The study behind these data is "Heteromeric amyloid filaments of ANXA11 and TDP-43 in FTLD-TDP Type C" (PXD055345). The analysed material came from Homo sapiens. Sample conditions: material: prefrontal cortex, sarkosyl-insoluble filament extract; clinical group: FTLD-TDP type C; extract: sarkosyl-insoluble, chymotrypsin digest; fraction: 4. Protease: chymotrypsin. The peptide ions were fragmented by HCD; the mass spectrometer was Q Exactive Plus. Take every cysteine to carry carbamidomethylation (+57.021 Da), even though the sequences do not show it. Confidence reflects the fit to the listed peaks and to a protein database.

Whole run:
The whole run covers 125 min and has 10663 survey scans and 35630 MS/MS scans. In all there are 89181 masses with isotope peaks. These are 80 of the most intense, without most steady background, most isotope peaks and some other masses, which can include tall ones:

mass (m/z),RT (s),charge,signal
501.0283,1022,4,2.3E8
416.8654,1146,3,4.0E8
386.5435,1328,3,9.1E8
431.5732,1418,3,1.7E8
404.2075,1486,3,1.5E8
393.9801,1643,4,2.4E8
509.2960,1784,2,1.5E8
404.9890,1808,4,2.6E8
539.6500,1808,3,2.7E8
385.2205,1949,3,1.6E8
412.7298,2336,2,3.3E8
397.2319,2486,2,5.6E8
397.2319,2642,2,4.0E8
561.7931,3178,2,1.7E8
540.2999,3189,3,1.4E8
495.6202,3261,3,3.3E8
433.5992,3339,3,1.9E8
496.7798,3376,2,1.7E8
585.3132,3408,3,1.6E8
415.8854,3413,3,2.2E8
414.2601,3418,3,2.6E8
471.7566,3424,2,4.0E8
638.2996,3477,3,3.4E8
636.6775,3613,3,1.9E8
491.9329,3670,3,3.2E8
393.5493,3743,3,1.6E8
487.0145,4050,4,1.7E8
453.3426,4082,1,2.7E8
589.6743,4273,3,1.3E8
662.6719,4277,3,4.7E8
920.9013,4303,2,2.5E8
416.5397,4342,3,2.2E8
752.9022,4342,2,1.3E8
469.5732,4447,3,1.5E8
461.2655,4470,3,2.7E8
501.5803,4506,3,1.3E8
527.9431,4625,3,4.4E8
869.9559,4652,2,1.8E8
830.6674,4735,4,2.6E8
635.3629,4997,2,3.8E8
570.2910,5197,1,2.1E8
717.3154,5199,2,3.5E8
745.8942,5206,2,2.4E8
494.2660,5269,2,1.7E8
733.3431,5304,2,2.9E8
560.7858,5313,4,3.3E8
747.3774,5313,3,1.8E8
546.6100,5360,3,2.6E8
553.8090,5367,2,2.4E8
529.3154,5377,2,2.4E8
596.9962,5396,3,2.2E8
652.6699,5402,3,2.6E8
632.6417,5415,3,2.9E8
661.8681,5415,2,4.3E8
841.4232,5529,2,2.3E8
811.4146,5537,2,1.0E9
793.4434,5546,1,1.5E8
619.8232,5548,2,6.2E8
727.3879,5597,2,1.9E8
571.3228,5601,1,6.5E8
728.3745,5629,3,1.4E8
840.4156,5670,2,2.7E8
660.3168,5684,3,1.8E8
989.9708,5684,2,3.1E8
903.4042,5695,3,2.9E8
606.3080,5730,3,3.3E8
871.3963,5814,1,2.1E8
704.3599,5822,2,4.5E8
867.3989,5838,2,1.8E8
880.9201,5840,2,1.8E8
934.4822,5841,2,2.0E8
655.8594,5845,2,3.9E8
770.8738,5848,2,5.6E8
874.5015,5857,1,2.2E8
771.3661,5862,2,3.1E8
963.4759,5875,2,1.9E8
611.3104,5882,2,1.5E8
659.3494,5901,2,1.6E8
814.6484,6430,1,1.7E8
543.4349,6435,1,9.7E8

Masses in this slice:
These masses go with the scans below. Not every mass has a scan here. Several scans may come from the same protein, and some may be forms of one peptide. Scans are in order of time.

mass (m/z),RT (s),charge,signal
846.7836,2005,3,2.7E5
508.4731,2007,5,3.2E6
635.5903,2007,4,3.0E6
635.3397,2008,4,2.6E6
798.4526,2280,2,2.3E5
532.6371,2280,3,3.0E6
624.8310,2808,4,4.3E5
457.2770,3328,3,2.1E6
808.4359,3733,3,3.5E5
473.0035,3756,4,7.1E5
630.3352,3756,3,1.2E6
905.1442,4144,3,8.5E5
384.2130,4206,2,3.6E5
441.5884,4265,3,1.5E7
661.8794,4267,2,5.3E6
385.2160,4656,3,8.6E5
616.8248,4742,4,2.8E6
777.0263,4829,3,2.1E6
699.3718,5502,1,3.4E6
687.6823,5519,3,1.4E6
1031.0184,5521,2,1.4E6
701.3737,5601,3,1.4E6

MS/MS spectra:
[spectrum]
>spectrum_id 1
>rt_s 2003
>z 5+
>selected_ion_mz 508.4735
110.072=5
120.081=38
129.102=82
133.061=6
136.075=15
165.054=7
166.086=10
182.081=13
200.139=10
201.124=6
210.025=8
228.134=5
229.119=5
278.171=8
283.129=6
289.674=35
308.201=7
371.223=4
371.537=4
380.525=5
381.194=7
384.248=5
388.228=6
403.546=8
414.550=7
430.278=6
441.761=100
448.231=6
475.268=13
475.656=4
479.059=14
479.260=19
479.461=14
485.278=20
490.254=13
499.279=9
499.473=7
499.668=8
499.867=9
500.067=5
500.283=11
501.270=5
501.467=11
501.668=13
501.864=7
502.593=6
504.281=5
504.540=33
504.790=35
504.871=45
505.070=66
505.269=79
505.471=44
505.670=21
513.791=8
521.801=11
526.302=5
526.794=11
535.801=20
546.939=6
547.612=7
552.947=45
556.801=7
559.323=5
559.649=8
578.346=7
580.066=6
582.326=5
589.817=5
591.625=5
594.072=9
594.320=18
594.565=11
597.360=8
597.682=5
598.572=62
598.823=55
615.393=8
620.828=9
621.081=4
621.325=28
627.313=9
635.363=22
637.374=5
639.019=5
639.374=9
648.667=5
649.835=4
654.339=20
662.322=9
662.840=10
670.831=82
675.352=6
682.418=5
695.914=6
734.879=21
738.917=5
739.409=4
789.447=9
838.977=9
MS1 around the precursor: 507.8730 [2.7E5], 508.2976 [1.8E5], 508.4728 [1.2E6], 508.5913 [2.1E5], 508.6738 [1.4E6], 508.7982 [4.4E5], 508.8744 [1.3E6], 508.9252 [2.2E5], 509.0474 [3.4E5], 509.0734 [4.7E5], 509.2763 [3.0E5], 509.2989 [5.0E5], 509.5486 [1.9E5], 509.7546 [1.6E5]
Proposed sequence: RRLEVLDSTKSSRESSEARKGF
How sure: 90%
Next best: none close
From: Cytochrome b-c1 complex subunit Rieske, mitochondrial (UQCRFS1, P47985)
Ion assignments: y1 at 166.086; y5 at 578.346; y5^2 at 289.674; y11^2 at 627.313; y12^2 at 670.831; y13^2 at 734.879; y13^3 at 490.254; y15^3 at 552.947; b4^2 at 278.171; b6^2 at 384.248; b7^2 at 441.761; b8^2 at 485.278; b9^2 at 535.801; b17^3 at 654.339; y12-17^2 at 662.322; b5-17 at 637.374; b9-18^2 at 526.794; p-18^5 at 504.871; p-17^5 at 505.070; imm F at 120.081; p-17^5 iso1 at 505.269; p-17^5 iso2 at 505.471; p-17^5 iso3 at 505.670

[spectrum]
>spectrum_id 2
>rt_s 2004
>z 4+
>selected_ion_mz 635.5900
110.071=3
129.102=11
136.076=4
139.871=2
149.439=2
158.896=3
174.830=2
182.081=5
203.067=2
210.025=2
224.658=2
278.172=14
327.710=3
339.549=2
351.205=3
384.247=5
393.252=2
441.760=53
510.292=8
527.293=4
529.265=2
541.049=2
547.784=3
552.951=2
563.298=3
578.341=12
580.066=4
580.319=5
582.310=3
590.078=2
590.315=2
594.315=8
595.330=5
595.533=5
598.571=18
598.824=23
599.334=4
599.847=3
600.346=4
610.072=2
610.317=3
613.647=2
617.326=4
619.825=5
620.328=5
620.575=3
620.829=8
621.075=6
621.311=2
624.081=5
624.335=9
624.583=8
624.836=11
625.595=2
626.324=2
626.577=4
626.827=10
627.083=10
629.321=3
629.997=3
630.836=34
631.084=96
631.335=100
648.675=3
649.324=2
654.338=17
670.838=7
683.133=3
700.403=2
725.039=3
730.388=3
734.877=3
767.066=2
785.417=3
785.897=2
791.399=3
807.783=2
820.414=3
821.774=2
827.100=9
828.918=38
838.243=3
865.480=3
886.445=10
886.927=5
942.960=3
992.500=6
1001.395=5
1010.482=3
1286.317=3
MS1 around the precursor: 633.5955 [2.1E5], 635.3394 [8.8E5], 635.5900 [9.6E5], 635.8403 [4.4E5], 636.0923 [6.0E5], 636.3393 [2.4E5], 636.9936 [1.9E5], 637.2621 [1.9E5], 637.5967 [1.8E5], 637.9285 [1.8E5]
Proposed sequence: RRLEVLDSTKSSRESSEARKGF isolated at M+1
How sure: 99%
Next best: none close
From: Cytochrome b-c1 complex subunit Rieske, mitochondrial (UQCRFS1, P47985)
Ion assignments: y3 at 351.205; y5 at 578.341; y9 at 1010.482; y12^2 at 670.838; y13^2 at 734.877; y14^2 at 785.417; y15^2 at 828.918; y15^3 at 552.951; y16^2 at 886.445; y17^2 at 942.960; y18^2 at 992.500; b4^2 at 278.172; b5^2 at 327.710; b6^2 at 384.247; b7^2 at 441.760; b10^2 at 599.847; b13^3 at 510.292; b15^3 at 582.310; b17^3 at 654.338; y15-17^2 at 820.414; b7-17 at 865.480; b9-17^2 at 527.293; p-18^4 at 630.836; p-17^4 at 631.084; int. DS at 203.067; b10^2 iso1 at 600.346; p-17^4 iso1 at 631.335

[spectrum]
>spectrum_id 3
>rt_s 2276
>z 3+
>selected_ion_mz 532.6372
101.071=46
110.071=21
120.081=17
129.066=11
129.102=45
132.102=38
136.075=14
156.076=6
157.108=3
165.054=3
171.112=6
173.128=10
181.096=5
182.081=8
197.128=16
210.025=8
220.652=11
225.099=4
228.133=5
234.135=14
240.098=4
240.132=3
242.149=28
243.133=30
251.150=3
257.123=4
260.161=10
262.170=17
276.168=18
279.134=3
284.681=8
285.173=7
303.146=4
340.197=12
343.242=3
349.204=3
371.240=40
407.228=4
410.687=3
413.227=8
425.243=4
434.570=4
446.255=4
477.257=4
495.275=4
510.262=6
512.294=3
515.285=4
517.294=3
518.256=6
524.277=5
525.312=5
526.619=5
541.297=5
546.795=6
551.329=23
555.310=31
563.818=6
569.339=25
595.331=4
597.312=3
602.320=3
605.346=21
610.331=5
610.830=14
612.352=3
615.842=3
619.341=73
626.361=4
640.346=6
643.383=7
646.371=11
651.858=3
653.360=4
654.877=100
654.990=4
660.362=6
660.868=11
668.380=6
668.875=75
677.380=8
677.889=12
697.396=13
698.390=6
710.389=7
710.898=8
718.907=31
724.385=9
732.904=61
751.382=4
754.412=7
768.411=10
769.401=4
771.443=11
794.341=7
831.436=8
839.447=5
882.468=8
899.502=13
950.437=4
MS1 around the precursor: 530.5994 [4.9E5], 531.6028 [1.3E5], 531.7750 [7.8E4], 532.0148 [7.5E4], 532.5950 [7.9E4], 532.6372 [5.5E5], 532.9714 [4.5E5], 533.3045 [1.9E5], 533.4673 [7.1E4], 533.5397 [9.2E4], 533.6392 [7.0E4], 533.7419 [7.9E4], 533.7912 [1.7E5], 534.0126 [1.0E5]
Proposed sequence: RITPTQQQRQVQL
How sure: 99%
Next best: none close
From: Toll-interacting protein (TOLLIP, Q9H0E2)
Ion assignments: y1 at 132.102; y2 at 260.161; y5 at 643.383; y6 at 771.443; y7 at 899.502; b3 at 371.240; b5 at 569.339; b5^2 at 285.173; b6 at 697.396; b6^2 at 349.204; b7^2 at 413.227; b8^2 at 477.257; b9^2 at 555.310; b10^2 at 619.341; b11^2 at 668.875; b12^2 at 732.904; y2-18 at 242.149; y2-17 at 243.133; y5-17 at 626.361; y6-17 at 754.412; y7-17 at 882.468; b5-18 at 551.329; b5-18^2 at 276.168; b6-18^2 at 340.197; b9-17^2 at 546.795; b10-18^2 at 610.331; b10-17^2 at 610.830; b11-17^2 at 660.362; b12-17^2 at 724.385; a3 at 343.242; int. QV at 228.133; int. QQ at 257.123; int. QRQV at 512.294; imm Q at 101.071

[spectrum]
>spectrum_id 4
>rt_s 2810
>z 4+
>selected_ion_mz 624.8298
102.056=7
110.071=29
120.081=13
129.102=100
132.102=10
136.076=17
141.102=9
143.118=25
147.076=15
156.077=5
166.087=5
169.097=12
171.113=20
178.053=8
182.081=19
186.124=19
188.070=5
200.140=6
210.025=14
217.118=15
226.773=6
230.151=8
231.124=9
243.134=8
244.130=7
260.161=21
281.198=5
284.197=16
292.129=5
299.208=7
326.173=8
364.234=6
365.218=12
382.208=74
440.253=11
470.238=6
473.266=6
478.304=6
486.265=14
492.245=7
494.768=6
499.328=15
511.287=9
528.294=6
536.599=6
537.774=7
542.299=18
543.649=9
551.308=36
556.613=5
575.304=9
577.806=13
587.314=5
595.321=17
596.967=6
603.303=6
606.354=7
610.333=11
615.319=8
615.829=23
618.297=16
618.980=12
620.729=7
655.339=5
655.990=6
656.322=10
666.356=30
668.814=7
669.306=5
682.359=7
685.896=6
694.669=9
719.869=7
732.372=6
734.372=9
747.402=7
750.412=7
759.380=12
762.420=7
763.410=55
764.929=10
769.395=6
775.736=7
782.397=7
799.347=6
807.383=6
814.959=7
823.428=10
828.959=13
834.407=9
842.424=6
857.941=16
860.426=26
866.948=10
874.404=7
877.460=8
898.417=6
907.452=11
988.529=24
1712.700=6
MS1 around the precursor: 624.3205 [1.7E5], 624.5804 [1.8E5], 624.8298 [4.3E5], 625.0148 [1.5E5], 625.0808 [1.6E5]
Proposed sequence: AVILHTDSRKDSPPAGSPAGRSIY isolated at M+1
How sure: 90%
Next best: none close
From: E3 ubiquitin-protein ligase parkin (PRKN, O60260)
Ion assignments: y1 at 182.081; y5 at 595.321; y6 at 666.356; y7 at 763.410; y7^2 at 382.208; y22^3 at 775.736; b2 at 171.113; b3 at 284.197; b7 at 750.412; b16^2 at 823.428; b17^2 at 866.948; y12-18^2 at 577.806; b17-18^2 at 857.941; a2 at 143.118; int. ILH at 364.234; imm H at 110.071; imm Y at 136.076

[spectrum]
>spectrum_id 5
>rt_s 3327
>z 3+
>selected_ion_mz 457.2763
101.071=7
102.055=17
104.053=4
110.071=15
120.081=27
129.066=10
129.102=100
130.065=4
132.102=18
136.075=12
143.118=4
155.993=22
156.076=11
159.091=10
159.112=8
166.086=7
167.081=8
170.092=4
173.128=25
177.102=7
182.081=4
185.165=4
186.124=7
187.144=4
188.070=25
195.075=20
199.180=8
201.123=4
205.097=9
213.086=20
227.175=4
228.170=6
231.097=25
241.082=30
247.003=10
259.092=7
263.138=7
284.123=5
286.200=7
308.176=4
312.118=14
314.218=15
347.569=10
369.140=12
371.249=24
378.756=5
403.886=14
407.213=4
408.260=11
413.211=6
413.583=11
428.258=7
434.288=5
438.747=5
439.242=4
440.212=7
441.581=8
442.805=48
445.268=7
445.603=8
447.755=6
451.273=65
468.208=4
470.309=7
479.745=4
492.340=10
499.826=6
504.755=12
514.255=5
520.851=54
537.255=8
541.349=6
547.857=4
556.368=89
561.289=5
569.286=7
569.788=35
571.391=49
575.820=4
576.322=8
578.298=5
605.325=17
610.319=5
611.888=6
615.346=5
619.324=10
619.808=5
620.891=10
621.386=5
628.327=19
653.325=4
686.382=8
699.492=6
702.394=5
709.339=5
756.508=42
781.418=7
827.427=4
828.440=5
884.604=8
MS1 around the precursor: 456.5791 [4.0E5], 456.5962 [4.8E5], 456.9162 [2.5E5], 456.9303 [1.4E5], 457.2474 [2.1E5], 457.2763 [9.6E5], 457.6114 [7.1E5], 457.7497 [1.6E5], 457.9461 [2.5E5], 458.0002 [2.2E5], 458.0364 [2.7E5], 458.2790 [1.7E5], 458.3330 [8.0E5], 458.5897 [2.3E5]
Proposed sequence: EEAGVKGKLGRLL
How sure: 99%
Next best: none close
From: Diphosphoinositol polyphosphate phosphohydrolase 2 (NUDT4, Q9NZJ9) (or a close relative)
Ion assignments: y1 at 132.102; y5 at 571.391; y5^2 at 286.200; y6 at 699.492; y7 at 756.508; y7^2 at 378.756; y8 at 884.604; y8^2 at 442.805; y9^2 at 492.340; y10^2 at 520.851; y10^3 at 347.569; y11^2 at 556.368; y11^3 at 371.249; y12^2 at 620.891; b2 at 259.092; y2-18 at 227.175; y8-17^2 at 434.288; y11-17^2 at 547.857; y12-18^2 at 611.888; b2-18 at 241.082; b3-18 at 312.118; b4-18 at 369.140; b5-18 at 468.208; b7-18 at 653.325; b8-18 at 781.418; b9-18^2 at 447.755; a1 at 102.055; a2 at 231.097; p-18^3 at 451.273; int. AG-28 at 101.071; int. AG at 129.066; int. KG at 186.124; int. VK at 228.170; int. KGK at 314.218

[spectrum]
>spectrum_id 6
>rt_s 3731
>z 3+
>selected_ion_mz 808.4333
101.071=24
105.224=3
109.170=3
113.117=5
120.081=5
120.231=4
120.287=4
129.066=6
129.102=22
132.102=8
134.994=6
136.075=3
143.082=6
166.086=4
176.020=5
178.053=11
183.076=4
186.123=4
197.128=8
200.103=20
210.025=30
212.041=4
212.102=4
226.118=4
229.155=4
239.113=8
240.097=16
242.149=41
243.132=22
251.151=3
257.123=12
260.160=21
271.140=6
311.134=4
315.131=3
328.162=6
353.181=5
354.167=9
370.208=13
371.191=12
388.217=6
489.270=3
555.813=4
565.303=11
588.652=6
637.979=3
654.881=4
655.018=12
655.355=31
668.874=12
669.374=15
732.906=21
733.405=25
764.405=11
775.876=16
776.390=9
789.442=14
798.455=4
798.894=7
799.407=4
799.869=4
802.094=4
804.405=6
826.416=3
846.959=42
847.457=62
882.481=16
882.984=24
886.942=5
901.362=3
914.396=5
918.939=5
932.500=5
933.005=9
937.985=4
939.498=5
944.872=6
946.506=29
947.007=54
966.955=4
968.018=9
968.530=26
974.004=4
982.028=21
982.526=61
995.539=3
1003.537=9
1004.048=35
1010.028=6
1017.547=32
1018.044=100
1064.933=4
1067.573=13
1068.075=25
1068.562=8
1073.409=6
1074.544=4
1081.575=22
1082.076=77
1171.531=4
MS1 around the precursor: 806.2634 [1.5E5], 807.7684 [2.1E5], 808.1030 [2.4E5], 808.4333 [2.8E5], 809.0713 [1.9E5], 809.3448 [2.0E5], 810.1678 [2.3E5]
Proposed sequence: RITPTQQQRQVQLDAQ[+0.9840]AAQQL isolated at M+1
How sure: 45%
Next best: RITPTQQQRQVQLDAQAAQQL isolated at M+2 (confidence 40%)
From: Toll-interacting protein (TOLLIP, Q9H0E2)
Ion assignments for the first candidate: y1 at 132.102; y2 at 260.160; y3 at 388.217; y14^2 at 799.407; b3^2 at 186.123; b11^2 at 668.874; b12^2 at 732.906; b13^2 at 789.442; b14^2 at 846.959; b15^2 at 882.481; b16^2 at 947.007; b17^2 at 982.526; b18^2 at 1018.044; b19^2 at 1082.076; y2-18 at 242.149; y2-17 at 243.132; y3-18 at 370.208; y3-17 at 371.191; b16-18^2 at 937.985; b17-17^2 at 974.004; p-18^3 at 802.094; int. AAQ at 271.140; int. AQQ at 328.162; imm Q at 101.071; b11^2 iso1 at 669.374; b12^2 iso1 at 733.405; b14^2 iso1 at 847.457; b15^2 iso1 at 882.984

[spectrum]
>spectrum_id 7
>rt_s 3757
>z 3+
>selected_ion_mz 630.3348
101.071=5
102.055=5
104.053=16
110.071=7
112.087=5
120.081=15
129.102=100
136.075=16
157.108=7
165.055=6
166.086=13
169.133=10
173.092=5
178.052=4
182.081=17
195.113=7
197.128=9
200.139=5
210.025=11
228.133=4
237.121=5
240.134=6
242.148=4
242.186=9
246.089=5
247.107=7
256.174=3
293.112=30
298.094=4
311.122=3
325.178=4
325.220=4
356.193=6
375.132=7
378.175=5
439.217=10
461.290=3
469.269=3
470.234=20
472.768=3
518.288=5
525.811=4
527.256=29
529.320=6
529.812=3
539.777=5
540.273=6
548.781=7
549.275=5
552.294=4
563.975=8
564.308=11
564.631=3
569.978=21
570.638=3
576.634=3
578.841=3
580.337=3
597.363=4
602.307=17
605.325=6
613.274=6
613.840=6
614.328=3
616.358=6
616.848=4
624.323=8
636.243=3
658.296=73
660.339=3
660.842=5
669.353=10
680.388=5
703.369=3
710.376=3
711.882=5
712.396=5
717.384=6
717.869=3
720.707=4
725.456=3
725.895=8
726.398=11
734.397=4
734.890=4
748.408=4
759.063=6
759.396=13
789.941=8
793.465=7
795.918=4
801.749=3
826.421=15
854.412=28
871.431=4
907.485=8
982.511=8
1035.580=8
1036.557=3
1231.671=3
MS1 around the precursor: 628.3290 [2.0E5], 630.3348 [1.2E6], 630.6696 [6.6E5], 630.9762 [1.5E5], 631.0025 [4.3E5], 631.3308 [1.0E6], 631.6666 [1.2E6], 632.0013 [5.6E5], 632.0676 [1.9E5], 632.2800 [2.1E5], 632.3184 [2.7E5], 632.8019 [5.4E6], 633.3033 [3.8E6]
Proposed sequence: RTPDGMPVKNLQLKEY
How sure: 99%
Next best: none close
From: RNA-binding protein 6 (RBM6, P78332)
Ion assignments: y1 at 182.081; y2 at 311.122; y3 at 439.217; y7 at 907.485; y8 at 1035.580; y10^2 at 616.358; b4 at 470.234; b5 at 527.256; b6 at 658.296; b7^2 at 378.175; b8 at 854.412; b9 at 982.511; b10^2 at 548.781; b11^2 at 605.325; b12^2 at 669.353; b13^2 at 725.895; b14^2 at 789.941; y2-18 at 293.112; b10-18^2 at 539.777; b10-17^2 at 540.273; b12-18^2 at 660.339; b12-17^2 at 660.842; b13-17^2 at 717.384; a8 at 826.421; int. PV-28 at 169.133; int. PV at 197.128; int. NL-28 at 200.139; int. NL at 228.133; int. LQ at 242.148; int. LK at 242.186; int. PVK at 325.220; int. NLQ at 356.193; imm Q at 101.071; imm E at 102.055; imm M at 104.053; imm R-17 at 112.087; imm Y at 136.075; b13^2 iso1 at 726.398

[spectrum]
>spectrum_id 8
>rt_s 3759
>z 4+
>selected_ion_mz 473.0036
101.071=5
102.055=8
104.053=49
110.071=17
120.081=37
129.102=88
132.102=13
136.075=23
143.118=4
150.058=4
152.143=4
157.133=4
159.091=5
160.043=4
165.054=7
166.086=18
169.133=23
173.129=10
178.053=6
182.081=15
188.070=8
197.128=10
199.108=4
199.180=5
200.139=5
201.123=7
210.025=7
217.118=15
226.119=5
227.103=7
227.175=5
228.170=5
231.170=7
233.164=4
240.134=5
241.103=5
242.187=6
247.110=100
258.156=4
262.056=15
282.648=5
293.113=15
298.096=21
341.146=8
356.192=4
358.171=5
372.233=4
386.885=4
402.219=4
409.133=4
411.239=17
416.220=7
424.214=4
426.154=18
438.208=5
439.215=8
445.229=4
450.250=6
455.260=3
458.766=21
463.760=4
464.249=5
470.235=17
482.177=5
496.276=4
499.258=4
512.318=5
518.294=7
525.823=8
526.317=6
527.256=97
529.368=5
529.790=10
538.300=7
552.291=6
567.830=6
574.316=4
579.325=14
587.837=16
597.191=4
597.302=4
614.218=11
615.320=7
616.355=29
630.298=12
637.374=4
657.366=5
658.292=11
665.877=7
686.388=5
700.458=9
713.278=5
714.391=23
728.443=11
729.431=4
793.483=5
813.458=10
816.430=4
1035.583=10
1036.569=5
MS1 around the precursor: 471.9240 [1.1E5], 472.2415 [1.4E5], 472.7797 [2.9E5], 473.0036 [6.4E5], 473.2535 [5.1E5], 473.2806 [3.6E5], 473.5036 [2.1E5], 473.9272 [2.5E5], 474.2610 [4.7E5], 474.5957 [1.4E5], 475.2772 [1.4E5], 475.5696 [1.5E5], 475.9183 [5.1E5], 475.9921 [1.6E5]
The same neutral mass as scan 7, in a different charge state and at about the same time. Recurring here: that scan's b4, b5, b6, y1, y3, y8 and y10^2.
Proposed sequence: RTPDGMPVKNLQLKEY
How sure: 99%
Next best: none close
From: RNA-binding protein 6 (RBM6, P78332)
Ion assignments: y1 at 182.081; y3 at 439.215; y8 at 1035.583; y8^2 at 518.294; y9^2 at 567.830; y10^2 at 616.355; y10^3 at 411.239; y14^2 at 816.430; b2 at 258.156; b4 at 470.235; b5 at 527.256; b6 at 658.292; y2-18 at 293.113; a6 at 630.298; int. NLQ at 356.192; imm Q at 101.071; imm E at 102.055; imm M at 104.053; imm Y at 136.075

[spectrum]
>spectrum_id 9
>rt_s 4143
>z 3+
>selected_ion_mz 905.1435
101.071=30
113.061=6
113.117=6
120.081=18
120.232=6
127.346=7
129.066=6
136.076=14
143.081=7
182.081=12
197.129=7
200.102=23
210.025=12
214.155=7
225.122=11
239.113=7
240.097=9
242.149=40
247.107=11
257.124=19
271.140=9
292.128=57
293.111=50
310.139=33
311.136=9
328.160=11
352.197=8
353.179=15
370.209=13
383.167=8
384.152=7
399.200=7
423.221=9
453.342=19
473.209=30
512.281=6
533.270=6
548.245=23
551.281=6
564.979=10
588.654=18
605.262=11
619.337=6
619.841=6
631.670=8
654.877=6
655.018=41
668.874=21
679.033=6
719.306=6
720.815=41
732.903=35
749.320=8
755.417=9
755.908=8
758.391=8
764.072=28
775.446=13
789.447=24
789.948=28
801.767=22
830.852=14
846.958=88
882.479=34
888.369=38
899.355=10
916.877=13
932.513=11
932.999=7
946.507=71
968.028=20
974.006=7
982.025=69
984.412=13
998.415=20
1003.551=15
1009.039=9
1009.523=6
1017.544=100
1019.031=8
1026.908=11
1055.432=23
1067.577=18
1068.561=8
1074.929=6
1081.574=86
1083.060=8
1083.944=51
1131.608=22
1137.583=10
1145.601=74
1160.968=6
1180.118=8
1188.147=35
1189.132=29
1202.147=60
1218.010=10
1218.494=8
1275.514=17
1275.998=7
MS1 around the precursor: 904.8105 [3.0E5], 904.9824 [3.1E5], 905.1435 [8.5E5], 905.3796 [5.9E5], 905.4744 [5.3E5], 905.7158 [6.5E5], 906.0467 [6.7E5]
Proposed sequence: RITPTQQQRQVQLDAQAAQQLQY isolated at M+1
How sure: 99%
Next best: none close
From: Toll-interacting protein (TOLLIP, Q9H0E2)
Ion assignments: y1 at 182.081; y2 at 310.139; y3 at 423.221; y4 at 551.281; b10^2 at 619.337; b11^2 at 668.874; b12^2 at 732.903; b13^2 at 789.447; b14^2 at 846.958; b15^2 at 882.479; b16^2 at 946.507; b17^2 at 982.025; b18^2 at 1017.544; b19^2 at 1081.574; b20^2 at 1145.601; b21^2 at 1202.147; y2-18 at 292.128; y2-17 at 293.111; y4-18 at 533.270; b18-17^2 at 1009.039; int. AA at 143.081; int. AQ at 200.102; int. QL-28 at 214.155; int. QL at 242.149; int. QQ at 257.124; int. AQA at 271.140; int. AQQ at 328.160; int. QQL at 370.209; int. QAAQ at 399.200; imm Q at 101.071; imm Y at 136.076; b10^2 iso1 at 619.841; b13^2 iso1 at 789.948

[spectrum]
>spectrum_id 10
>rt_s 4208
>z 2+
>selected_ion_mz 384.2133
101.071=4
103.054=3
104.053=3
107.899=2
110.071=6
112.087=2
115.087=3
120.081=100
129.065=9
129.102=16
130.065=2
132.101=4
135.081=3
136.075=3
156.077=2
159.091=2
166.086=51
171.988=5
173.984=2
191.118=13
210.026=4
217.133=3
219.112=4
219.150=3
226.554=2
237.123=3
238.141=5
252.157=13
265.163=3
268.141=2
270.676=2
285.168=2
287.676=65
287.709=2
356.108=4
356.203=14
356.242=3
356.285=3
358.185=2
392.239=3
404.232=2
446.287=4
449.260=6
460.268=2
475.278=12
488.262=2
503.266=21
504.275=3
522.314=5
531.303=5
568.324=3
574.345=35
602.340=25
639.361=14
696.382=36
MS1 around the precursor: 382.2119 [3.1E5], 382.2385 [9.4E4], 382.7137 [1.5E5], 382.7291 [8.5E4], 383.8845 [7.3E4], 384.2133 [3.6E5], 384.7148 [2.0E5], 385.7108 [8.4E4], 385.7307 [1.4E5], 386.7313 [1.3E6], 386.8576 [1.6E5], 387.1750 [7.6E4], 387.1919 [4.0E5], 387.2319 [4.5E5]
Proposed sequence: AGARFVF
How sure: 98%
Next best: none close
From: Malate dehydrogenase, mitochondrial (MDH2, P40926)
Ion assignments: y1 at 166.086; y4 at 568.324; y5 at 639.361; y6 at 696.382; b2 at 129.065; b4 at 356.203; b6 at 602.340; a2 at 101.071; a6 at 574.345; int. GAR at 285.168; imm R-17 at 112.087; imm F at 120.081

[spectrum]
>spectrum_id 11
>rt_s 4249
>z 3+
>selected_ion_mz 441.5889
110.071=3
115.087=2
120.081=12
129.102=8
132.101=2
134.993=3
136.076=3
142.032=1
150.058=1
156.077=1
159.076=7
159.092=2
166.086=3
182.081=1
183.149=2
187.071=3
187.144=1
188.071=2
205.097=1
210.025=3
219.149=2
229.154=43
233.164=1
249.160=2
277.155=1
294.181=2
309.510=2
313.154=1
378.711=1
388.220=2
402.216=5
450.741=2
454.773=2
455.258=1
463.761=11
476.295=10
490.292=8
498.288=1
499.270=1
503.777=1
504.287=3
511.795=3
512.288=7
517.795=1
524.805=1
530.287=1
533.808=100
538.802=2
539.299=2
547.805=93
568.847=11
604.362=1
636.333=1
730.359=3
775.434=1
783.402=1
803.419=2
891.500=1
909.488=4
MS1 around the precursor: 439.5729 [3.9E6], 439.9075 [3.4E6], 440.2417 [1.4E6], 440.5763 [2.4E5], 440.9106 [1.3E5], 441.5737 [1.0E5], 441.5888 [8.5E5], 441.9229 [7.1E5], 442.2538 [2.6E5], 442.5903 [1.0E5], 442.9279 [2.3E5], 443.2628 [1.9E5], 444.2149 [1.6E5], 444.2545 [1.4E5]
Proposed sequence: DASGRIRLGPAPL
How sure: 98%
Next best: none close
From: Cytochrome b-c1 complex subunit Rieske, mitochondrial (UQCRFS1, P47985)
Ion assignments: y1 at 132.101; y2 at 229.154; y11^2 at 568.847; y12^2 at 604.362; b2 at 187.071; b7^2 at 378.711; b9^2 at 463.761; b10^2 at 512.288; b11^2 at 547.805; b9-17 at 909.488; b10-17^2 at 503.777; b11-18^2 at 538.802; a2 at 159.076; b11-18^2 iso1 at 539.299

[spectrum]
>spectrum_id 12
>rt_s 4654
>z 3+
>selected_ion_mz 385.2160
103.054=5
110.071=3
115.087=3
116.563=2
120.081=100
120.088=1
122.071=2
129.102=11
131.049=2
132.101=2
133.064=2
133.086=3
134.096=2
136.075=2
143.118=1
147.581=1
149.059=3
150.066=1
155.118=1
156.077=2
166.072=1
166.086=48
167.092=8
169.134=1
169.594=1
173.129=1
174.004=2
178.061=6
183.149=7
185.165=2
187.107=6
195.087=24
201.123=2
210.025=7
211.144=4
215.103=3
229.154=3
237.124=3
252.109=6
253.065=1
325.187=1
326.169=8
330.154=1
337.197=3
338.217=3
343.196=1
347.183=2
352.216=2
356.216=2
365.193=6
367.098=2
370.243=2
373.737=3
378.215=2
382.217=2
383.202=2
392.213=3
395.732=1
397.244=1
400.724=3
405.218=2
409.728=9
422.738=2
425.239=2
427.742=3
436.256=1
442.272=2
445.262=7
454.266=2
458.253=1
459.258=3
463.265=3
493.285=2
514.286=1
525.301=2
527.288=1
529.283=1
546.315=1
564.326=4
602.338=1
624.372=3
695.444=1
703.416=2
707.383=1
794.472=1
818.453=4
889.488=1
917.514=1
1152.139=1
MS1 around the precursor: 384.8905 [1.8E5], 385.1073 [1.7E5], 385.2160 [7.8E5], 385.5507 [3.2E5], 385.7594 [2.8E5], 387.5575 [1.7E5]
Proposed sequence: GHGLKPLDVAF
How sure: 99%
Next best: none close
From: Septin-2 (SEPTIN2, Q15019)
Ion assignments: y1 at 166.086; y2 at 237.124; b2 at 195.087; b3 at 252.109; b4 at 365.193; b5 at 493.285; b7 at 703.416; b7^2 at 352.216; b8 at 818.453; b8^2 at 409.728; b9 at 917.514; b9^2 at 459.258; b4-18 at 347.183; b8-18^2 at 400.724; a2 at 167.092; a4 at 337.197; int. PL-28 at 183.149; int. DV-28 at 187.107; int. PL at 211.144; int. DV at 215.103; int. PLD at 326.169; int. PLDV at 425.239; int. KPLD at 454.266; imm H at 110.071; imm F at 120.081

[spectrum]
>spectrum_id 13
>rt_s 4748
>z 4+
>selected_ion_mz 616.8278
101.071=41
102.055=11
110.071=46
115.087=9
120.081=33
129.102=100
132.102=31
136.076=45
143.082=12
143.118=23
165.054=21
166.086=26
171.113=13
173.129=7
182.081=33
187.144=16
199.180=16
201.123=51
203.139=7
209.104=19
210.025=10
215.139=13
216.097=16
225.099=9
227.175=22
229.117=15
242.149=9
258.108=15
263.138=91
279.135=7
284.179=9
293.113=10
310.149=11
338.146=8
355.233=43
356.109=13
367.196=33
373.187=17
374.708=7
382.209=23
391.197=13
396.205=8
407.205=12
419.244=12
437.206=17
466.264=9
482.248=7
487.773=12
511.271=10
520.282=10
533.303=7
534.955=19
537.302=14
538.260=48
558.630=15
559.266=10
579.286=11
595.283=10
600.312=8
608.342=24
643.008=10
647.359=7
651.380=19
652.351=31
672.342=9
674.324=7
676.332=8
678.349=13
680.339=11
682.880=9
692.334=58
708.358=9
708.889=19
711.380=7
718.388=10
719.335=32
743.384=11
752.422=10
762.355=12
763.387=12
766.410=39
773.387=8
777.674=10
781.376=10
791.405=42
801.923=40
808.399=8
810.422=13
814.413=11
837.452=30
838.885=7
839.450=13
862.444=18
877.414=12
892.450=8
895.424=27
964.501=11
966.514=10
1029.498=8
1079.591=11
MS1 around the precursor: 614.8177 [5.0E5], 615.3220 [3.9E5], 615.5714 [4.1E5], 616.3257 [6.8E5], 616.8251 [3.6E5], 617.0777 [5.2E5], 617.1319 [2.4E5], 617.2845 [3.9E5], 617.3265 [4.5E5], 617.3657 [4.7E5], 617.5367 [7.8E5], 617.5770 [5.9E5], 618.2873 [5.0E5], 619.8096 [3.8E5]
Proposed sequence: DIAHTPGVAADLSHIETKAAVKGY
How sure: 99%
Next best: none close
From: Malate dehydrogenase, mitochondrial (MDH2, P40926)
Ion assignments: y1 at 182.081; y3 at 367.196; y4 at 466.264; y5 at 537.302; y6 at 608.342; y8^2 at 419.244; y9 at 966.514; y10 at 1079.591; y12^2 at 652.351; y13^2 at 708.889; y14^2 at 766.410; y14^3 at 511.271; y15^2 at 801.923; y15^3 at 534.955; y16^2 at 837.452; y16^3 at 558.630; y19^3 at 643.008; b2 at 229.117; b4 at 437.206; b5 at 538.260; b7 at 692.334; b8 at 791.405; b8^2 at 396.205; b9 at 862.444; b16^2 at 814.413; b19^2 at 964.501; y5-17 at 520.282; b7-18 at 674.324; b8-18 at 773.387; a2 at 201.123; int. AA-28 at 115.087; int. AA at 143.082; int. VA-28 at 143.118; int. VA at 171.113; int. AH at 209.104; int. SH at 225.099; int. VAA at 242.149; int. AAD at 258.108; int. AHT at 310.149; int. AHTP at 407.205; imm E at 102.055; imm H at 110.071; imm Y at 136.076

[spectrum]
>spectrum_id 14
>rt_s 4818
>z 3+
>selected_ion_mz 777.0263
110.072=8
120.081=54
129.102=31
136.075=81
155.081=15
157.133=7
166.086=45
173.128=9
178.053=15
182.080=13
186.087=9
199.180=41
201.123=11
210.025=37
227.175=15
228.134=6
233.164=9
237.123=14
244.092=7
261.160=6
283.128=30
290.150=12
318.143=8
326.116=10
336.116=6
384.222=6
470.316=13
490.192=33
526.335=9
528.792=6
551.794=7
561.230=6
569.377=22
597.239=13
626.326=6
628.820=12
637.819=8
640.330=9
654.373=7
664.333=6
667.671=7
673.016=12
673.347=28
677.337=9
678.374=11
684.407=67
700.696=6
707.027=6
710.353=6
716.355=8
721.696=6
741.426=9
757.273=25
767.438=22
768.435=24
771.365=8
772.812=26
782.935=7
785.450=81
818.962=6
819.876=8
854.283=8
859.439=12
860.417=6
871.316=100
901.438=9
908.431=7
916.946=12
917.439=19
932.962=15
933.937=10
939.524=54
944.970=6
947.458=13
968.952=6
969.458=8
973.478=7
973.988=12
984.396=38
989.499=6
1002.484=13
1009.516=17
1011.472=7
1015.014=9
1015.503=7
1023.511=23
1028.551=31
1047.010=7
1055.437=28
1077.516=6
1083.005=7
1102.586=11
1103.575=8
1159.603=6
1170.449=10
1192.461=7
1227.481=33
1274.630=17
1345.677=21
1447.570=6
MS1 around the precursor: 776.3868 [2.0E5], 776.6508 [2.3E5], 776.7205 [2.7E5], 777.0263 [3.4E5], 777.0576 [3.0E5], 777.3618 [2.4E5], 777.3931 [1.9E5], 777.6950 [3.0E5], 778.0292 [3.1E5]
Proposed sequence: RLTVVDTPGYGDAINCRDCF
How sure: 99%
Next best: none close
From: Septin-2 (SEPTIN2, Q15019)
Ion assignments: y1 at 166.086; y2 at 326.116; y4 at 597.239; y5 at 757.273; y6 at 871.316; y7 at 984.396; y8 at 1055.437; y9 at 1170.449; y10 at 1227.481; y12 at 1447.570; y13^2 at 772.812; b4 at 470.316; b5 at 569.377; b6 at 684.407; b7 at 785.450; b9 at 939.524; b10 at 1102.586; b10^2 at 551.794; b11 at 1159.603; b12 at 1274.630; b12^2 at 637.819; b13 at 1345.677; b13^2 at 673.347; b17^2 at 944.970; b18^2 at 1002.484; y6-17 at 854.283; b7-18 at 767.438; b7-17 at 768.435; b7-18^2 at 384.222; b12-18^2 at 628.820; b13-18^2 at 664.333; p-17^3 at 771.365; int. PG at 155.081; int. TV-28 at 173.128; int. TV at 201.123; int. IN at 228.134; int. GDA at 244.092; int. PGY at 318.143; int. YGD at 336.116; int. PGYGD at 490.192; int. PGYGDA at 561.230; imm F at 120.081; imm Y at 136.075

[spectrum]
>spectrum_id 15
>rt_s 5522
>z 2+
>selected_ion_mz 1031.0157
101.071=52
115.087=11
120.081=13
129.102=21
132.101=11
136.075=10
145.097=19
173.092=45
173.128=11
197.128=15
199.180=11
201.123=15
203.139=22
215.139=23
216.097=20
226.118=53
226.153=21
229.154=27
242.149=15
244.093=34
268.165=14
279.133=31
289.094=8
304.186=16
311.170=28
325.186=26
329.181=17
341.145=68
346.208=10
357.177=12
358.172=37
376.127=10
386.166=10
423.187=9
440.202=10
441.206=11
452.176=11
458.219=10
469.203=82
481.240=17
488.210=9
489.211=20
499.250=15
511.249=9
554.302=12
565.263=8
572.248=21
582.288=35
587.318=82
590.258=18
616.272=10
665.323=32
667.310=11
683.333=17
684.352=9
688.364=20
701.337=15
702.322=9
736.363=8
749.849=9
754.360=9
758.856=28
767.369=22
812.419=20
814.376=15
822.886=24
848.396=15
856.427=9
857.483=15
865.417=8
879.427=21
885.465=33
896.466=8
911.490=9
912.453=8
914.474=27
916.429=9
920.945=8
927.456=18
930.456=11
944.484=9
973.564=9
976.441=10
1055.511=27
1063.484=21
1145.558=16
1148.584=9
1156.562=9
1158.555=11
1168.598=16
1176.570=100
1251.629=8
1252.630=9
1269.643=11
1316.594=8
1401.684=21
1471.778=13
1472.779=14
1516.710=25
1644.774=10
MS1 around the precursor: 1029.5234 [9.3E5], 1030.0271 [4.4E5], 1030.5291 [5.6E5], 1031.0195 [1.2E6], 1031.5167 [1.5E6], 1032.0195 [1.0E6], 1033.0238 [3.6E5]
Proposed sequence: ISQCTPKVDFPQDQLTAL
How sure: 99%
Next best: none close
From: Malate dehydrogenase, mitochondrial (MDH2, P40926)
Ion assignments: y1 at 132.101; y2 at 203.139; y3 at 304.186; y8 at 885.465; y13 at 1471.778; b2 at 201.123; b3 at 329.181; b4 at 489.211; b5 at 590.258; b8 at 914.474; b10 at 1176.570; b12 at 1401.684; b12^2 at 701.337; b13 at 1516.710; b13^2 at 758.856; b14 at 1644.774; b14^2 at 822.886; b15^2 at 879.427; b3-18 at 311.170; b5-18 at 572.248; b8-18 at 896.466; b10-18 at 1158.555; b13-18^2 at 749.849; b14-17^2 at 814.376; b16-18^2 at 920.945; a2 at 173.128; int. PQD at 341.145; int. DQL at 357.177; int. SQC at 376.127; int. PQDQ at 469.203; int. DFPQ at 488.210; int. PQDQL at 582.288; int. PKVDF at 587.318; int. PQDQLT at 683.333; imm Q at 101.071; imm F at 120.081; y13 iso1 at 1472.779

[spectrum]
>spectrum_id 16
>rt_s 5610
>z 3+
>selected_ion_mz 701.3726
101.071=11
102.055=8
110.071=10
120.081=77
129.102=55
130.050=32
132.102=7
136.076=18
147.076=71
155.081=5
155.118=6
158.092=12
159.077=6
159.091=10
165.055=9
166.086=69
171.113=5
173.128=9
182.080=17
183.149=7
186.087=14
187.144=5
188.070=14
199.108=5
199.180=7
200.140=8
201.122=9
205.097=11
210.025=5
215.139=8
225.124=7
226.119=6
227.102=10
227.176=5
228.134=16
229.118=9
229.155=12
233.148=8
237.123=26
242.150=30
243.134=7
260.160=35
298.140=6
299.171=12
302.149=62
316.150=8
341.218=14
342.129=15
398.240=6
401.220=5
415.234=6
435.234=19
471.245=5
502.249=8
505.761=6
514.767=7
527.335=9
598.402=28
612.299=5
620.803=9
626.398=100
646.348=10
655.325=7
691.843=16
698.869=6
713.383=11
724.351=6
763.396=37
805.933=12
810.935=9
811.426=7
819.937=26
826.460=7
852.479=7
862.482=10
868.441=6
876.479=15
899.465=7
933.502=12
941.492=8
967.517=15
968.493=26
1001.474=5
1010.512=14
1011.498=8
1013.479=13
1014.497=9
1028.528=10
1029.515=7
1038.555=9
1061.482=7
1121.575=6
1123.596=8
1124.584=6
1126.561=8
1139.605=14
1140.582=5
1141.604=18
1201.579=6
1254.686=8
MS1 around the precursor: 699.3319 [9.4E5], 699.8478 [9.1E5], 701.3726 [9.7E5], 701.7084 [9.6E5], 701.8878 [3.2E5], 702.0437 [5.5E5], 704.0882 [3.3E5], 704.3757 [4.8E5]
Proposed sequence: IRLSGVPEDATKEEILNAF
How sure: 99%
Next best: none close
From: RNA-binding protein 6 (RBM6, P78332)
Ion assignments: y1 at 166.086; y2 at 237.123; b6 at 626.398; b9 at 967.517; b10 at 1038.555; b11 at 1139.605; b13^2 at 698.869; b14^2 at 763.396; b15^2 at 819.937; b16^2 at 876.479; b17^2 at 933.502; b15-18^2 at 810.935; b15-17^2 at 811.426; a6 at 598.402; int. LNA at 299.171; int. ILN at 341.218; int. PED at 342.129; imm E at 102.055; imm F at 120.081

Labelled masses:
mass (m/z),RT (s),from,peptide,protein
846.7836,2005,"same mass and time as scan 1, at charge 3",RRLEVLDSTKSSRESSEARKGF,UQCRFS1
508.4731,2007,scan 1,RRLEVLDSTKSSRESSEARKGF,UQCRFS1
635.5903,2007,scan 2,RRLEVLDSTKSSRESSEARKGF isolated at M+1,UQCRFS1
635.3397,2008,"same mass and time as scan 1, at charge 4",RRLEVLDSTKSSRESSEARKGF,UQCRFS1
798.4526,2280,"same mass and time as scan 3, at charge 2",RITPTQQQRQVQL,TOLLIP
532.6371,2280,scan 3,RITPTQQQRQVQL,TOLLIP
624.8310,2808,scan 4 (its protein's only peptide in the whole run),AVILHTDSRKDSPPAGSPAGRSIY isolated at M+1,PRKN (rests on one peptide)
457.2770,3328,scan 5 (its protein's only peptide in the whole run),EEAGVKGKLGRLL,NUDT4 (or a close relative) (rests on one peptide)
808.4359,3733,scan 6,RITPTQQQRQVQLDAQ[+0.9840]AAQQL isolated at M+1 (uncertain),TOLLIP
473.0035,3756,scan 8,RTPDGMPVKNLQLKEY,RBM6
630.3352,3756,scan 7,RTPDGMPVKNLQLKEY,RBM6
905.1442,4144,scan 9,RITPTQQQRQVQLDAQAAQQLQY isolated at M+1,TOLLIP
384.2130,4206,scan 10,AGARFVF,MDH2
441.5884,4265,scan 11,DASGRIRLGPAPL,UQCRFS1
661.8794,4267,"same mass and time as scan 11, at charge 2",DASGRIRLGPAPL,UQCRFS1
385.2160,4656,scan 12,GHGLKPLDVAF,SEPTIN2
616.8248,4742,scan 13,DIAHTPGVAADLSHIETKAAVKGY,MDH2
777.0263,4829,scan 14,RLTVVDTPGYGDAINCRDCF,SEPTIN2
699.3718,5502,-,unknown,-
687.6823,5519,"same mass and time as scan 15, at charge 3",ISQCTPKVDFPQDQLTAL,MDH2
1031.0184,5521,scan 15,ISQCTPKVDFPQDQLTAL,MDH2
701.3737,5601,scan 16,IRLSGVPEDATKEEILNAF,RBM6

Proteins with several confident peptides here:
- Scans 1, 2 and 11: 2 peptides of Cytochrome b-c1 complex subunit Rieske, mitochondrial (UQCRFS1, P47985). These scans cover residues 92-113 and 244-256 of its 274 residues.
- Scans 3, 6 and 9: 3 peptides of Toll-interacting protein (TOLLIP, Q9H0E2). These scans cover residues 23-45 of its 274 residues.
- Scans 7, 8 and 16: 2 peptides of RNA-binding protein 6 (RBM6, P78332). These scans cover residues 458-492 of its 1123 residues.
- Scans 10, 13 and 15: 3 peptides of Malate dehydrogenase, mitochondrial (MDH2, P40926). These scans cover residues 57-80, 209-226 and 254-260 of its 338 residues.
- Scans 12 and 14: 2 peptides of Septin-2 (SEPTIN2, Q15019). These scans cover residues 96-115 and 157-167 of its 361 residues.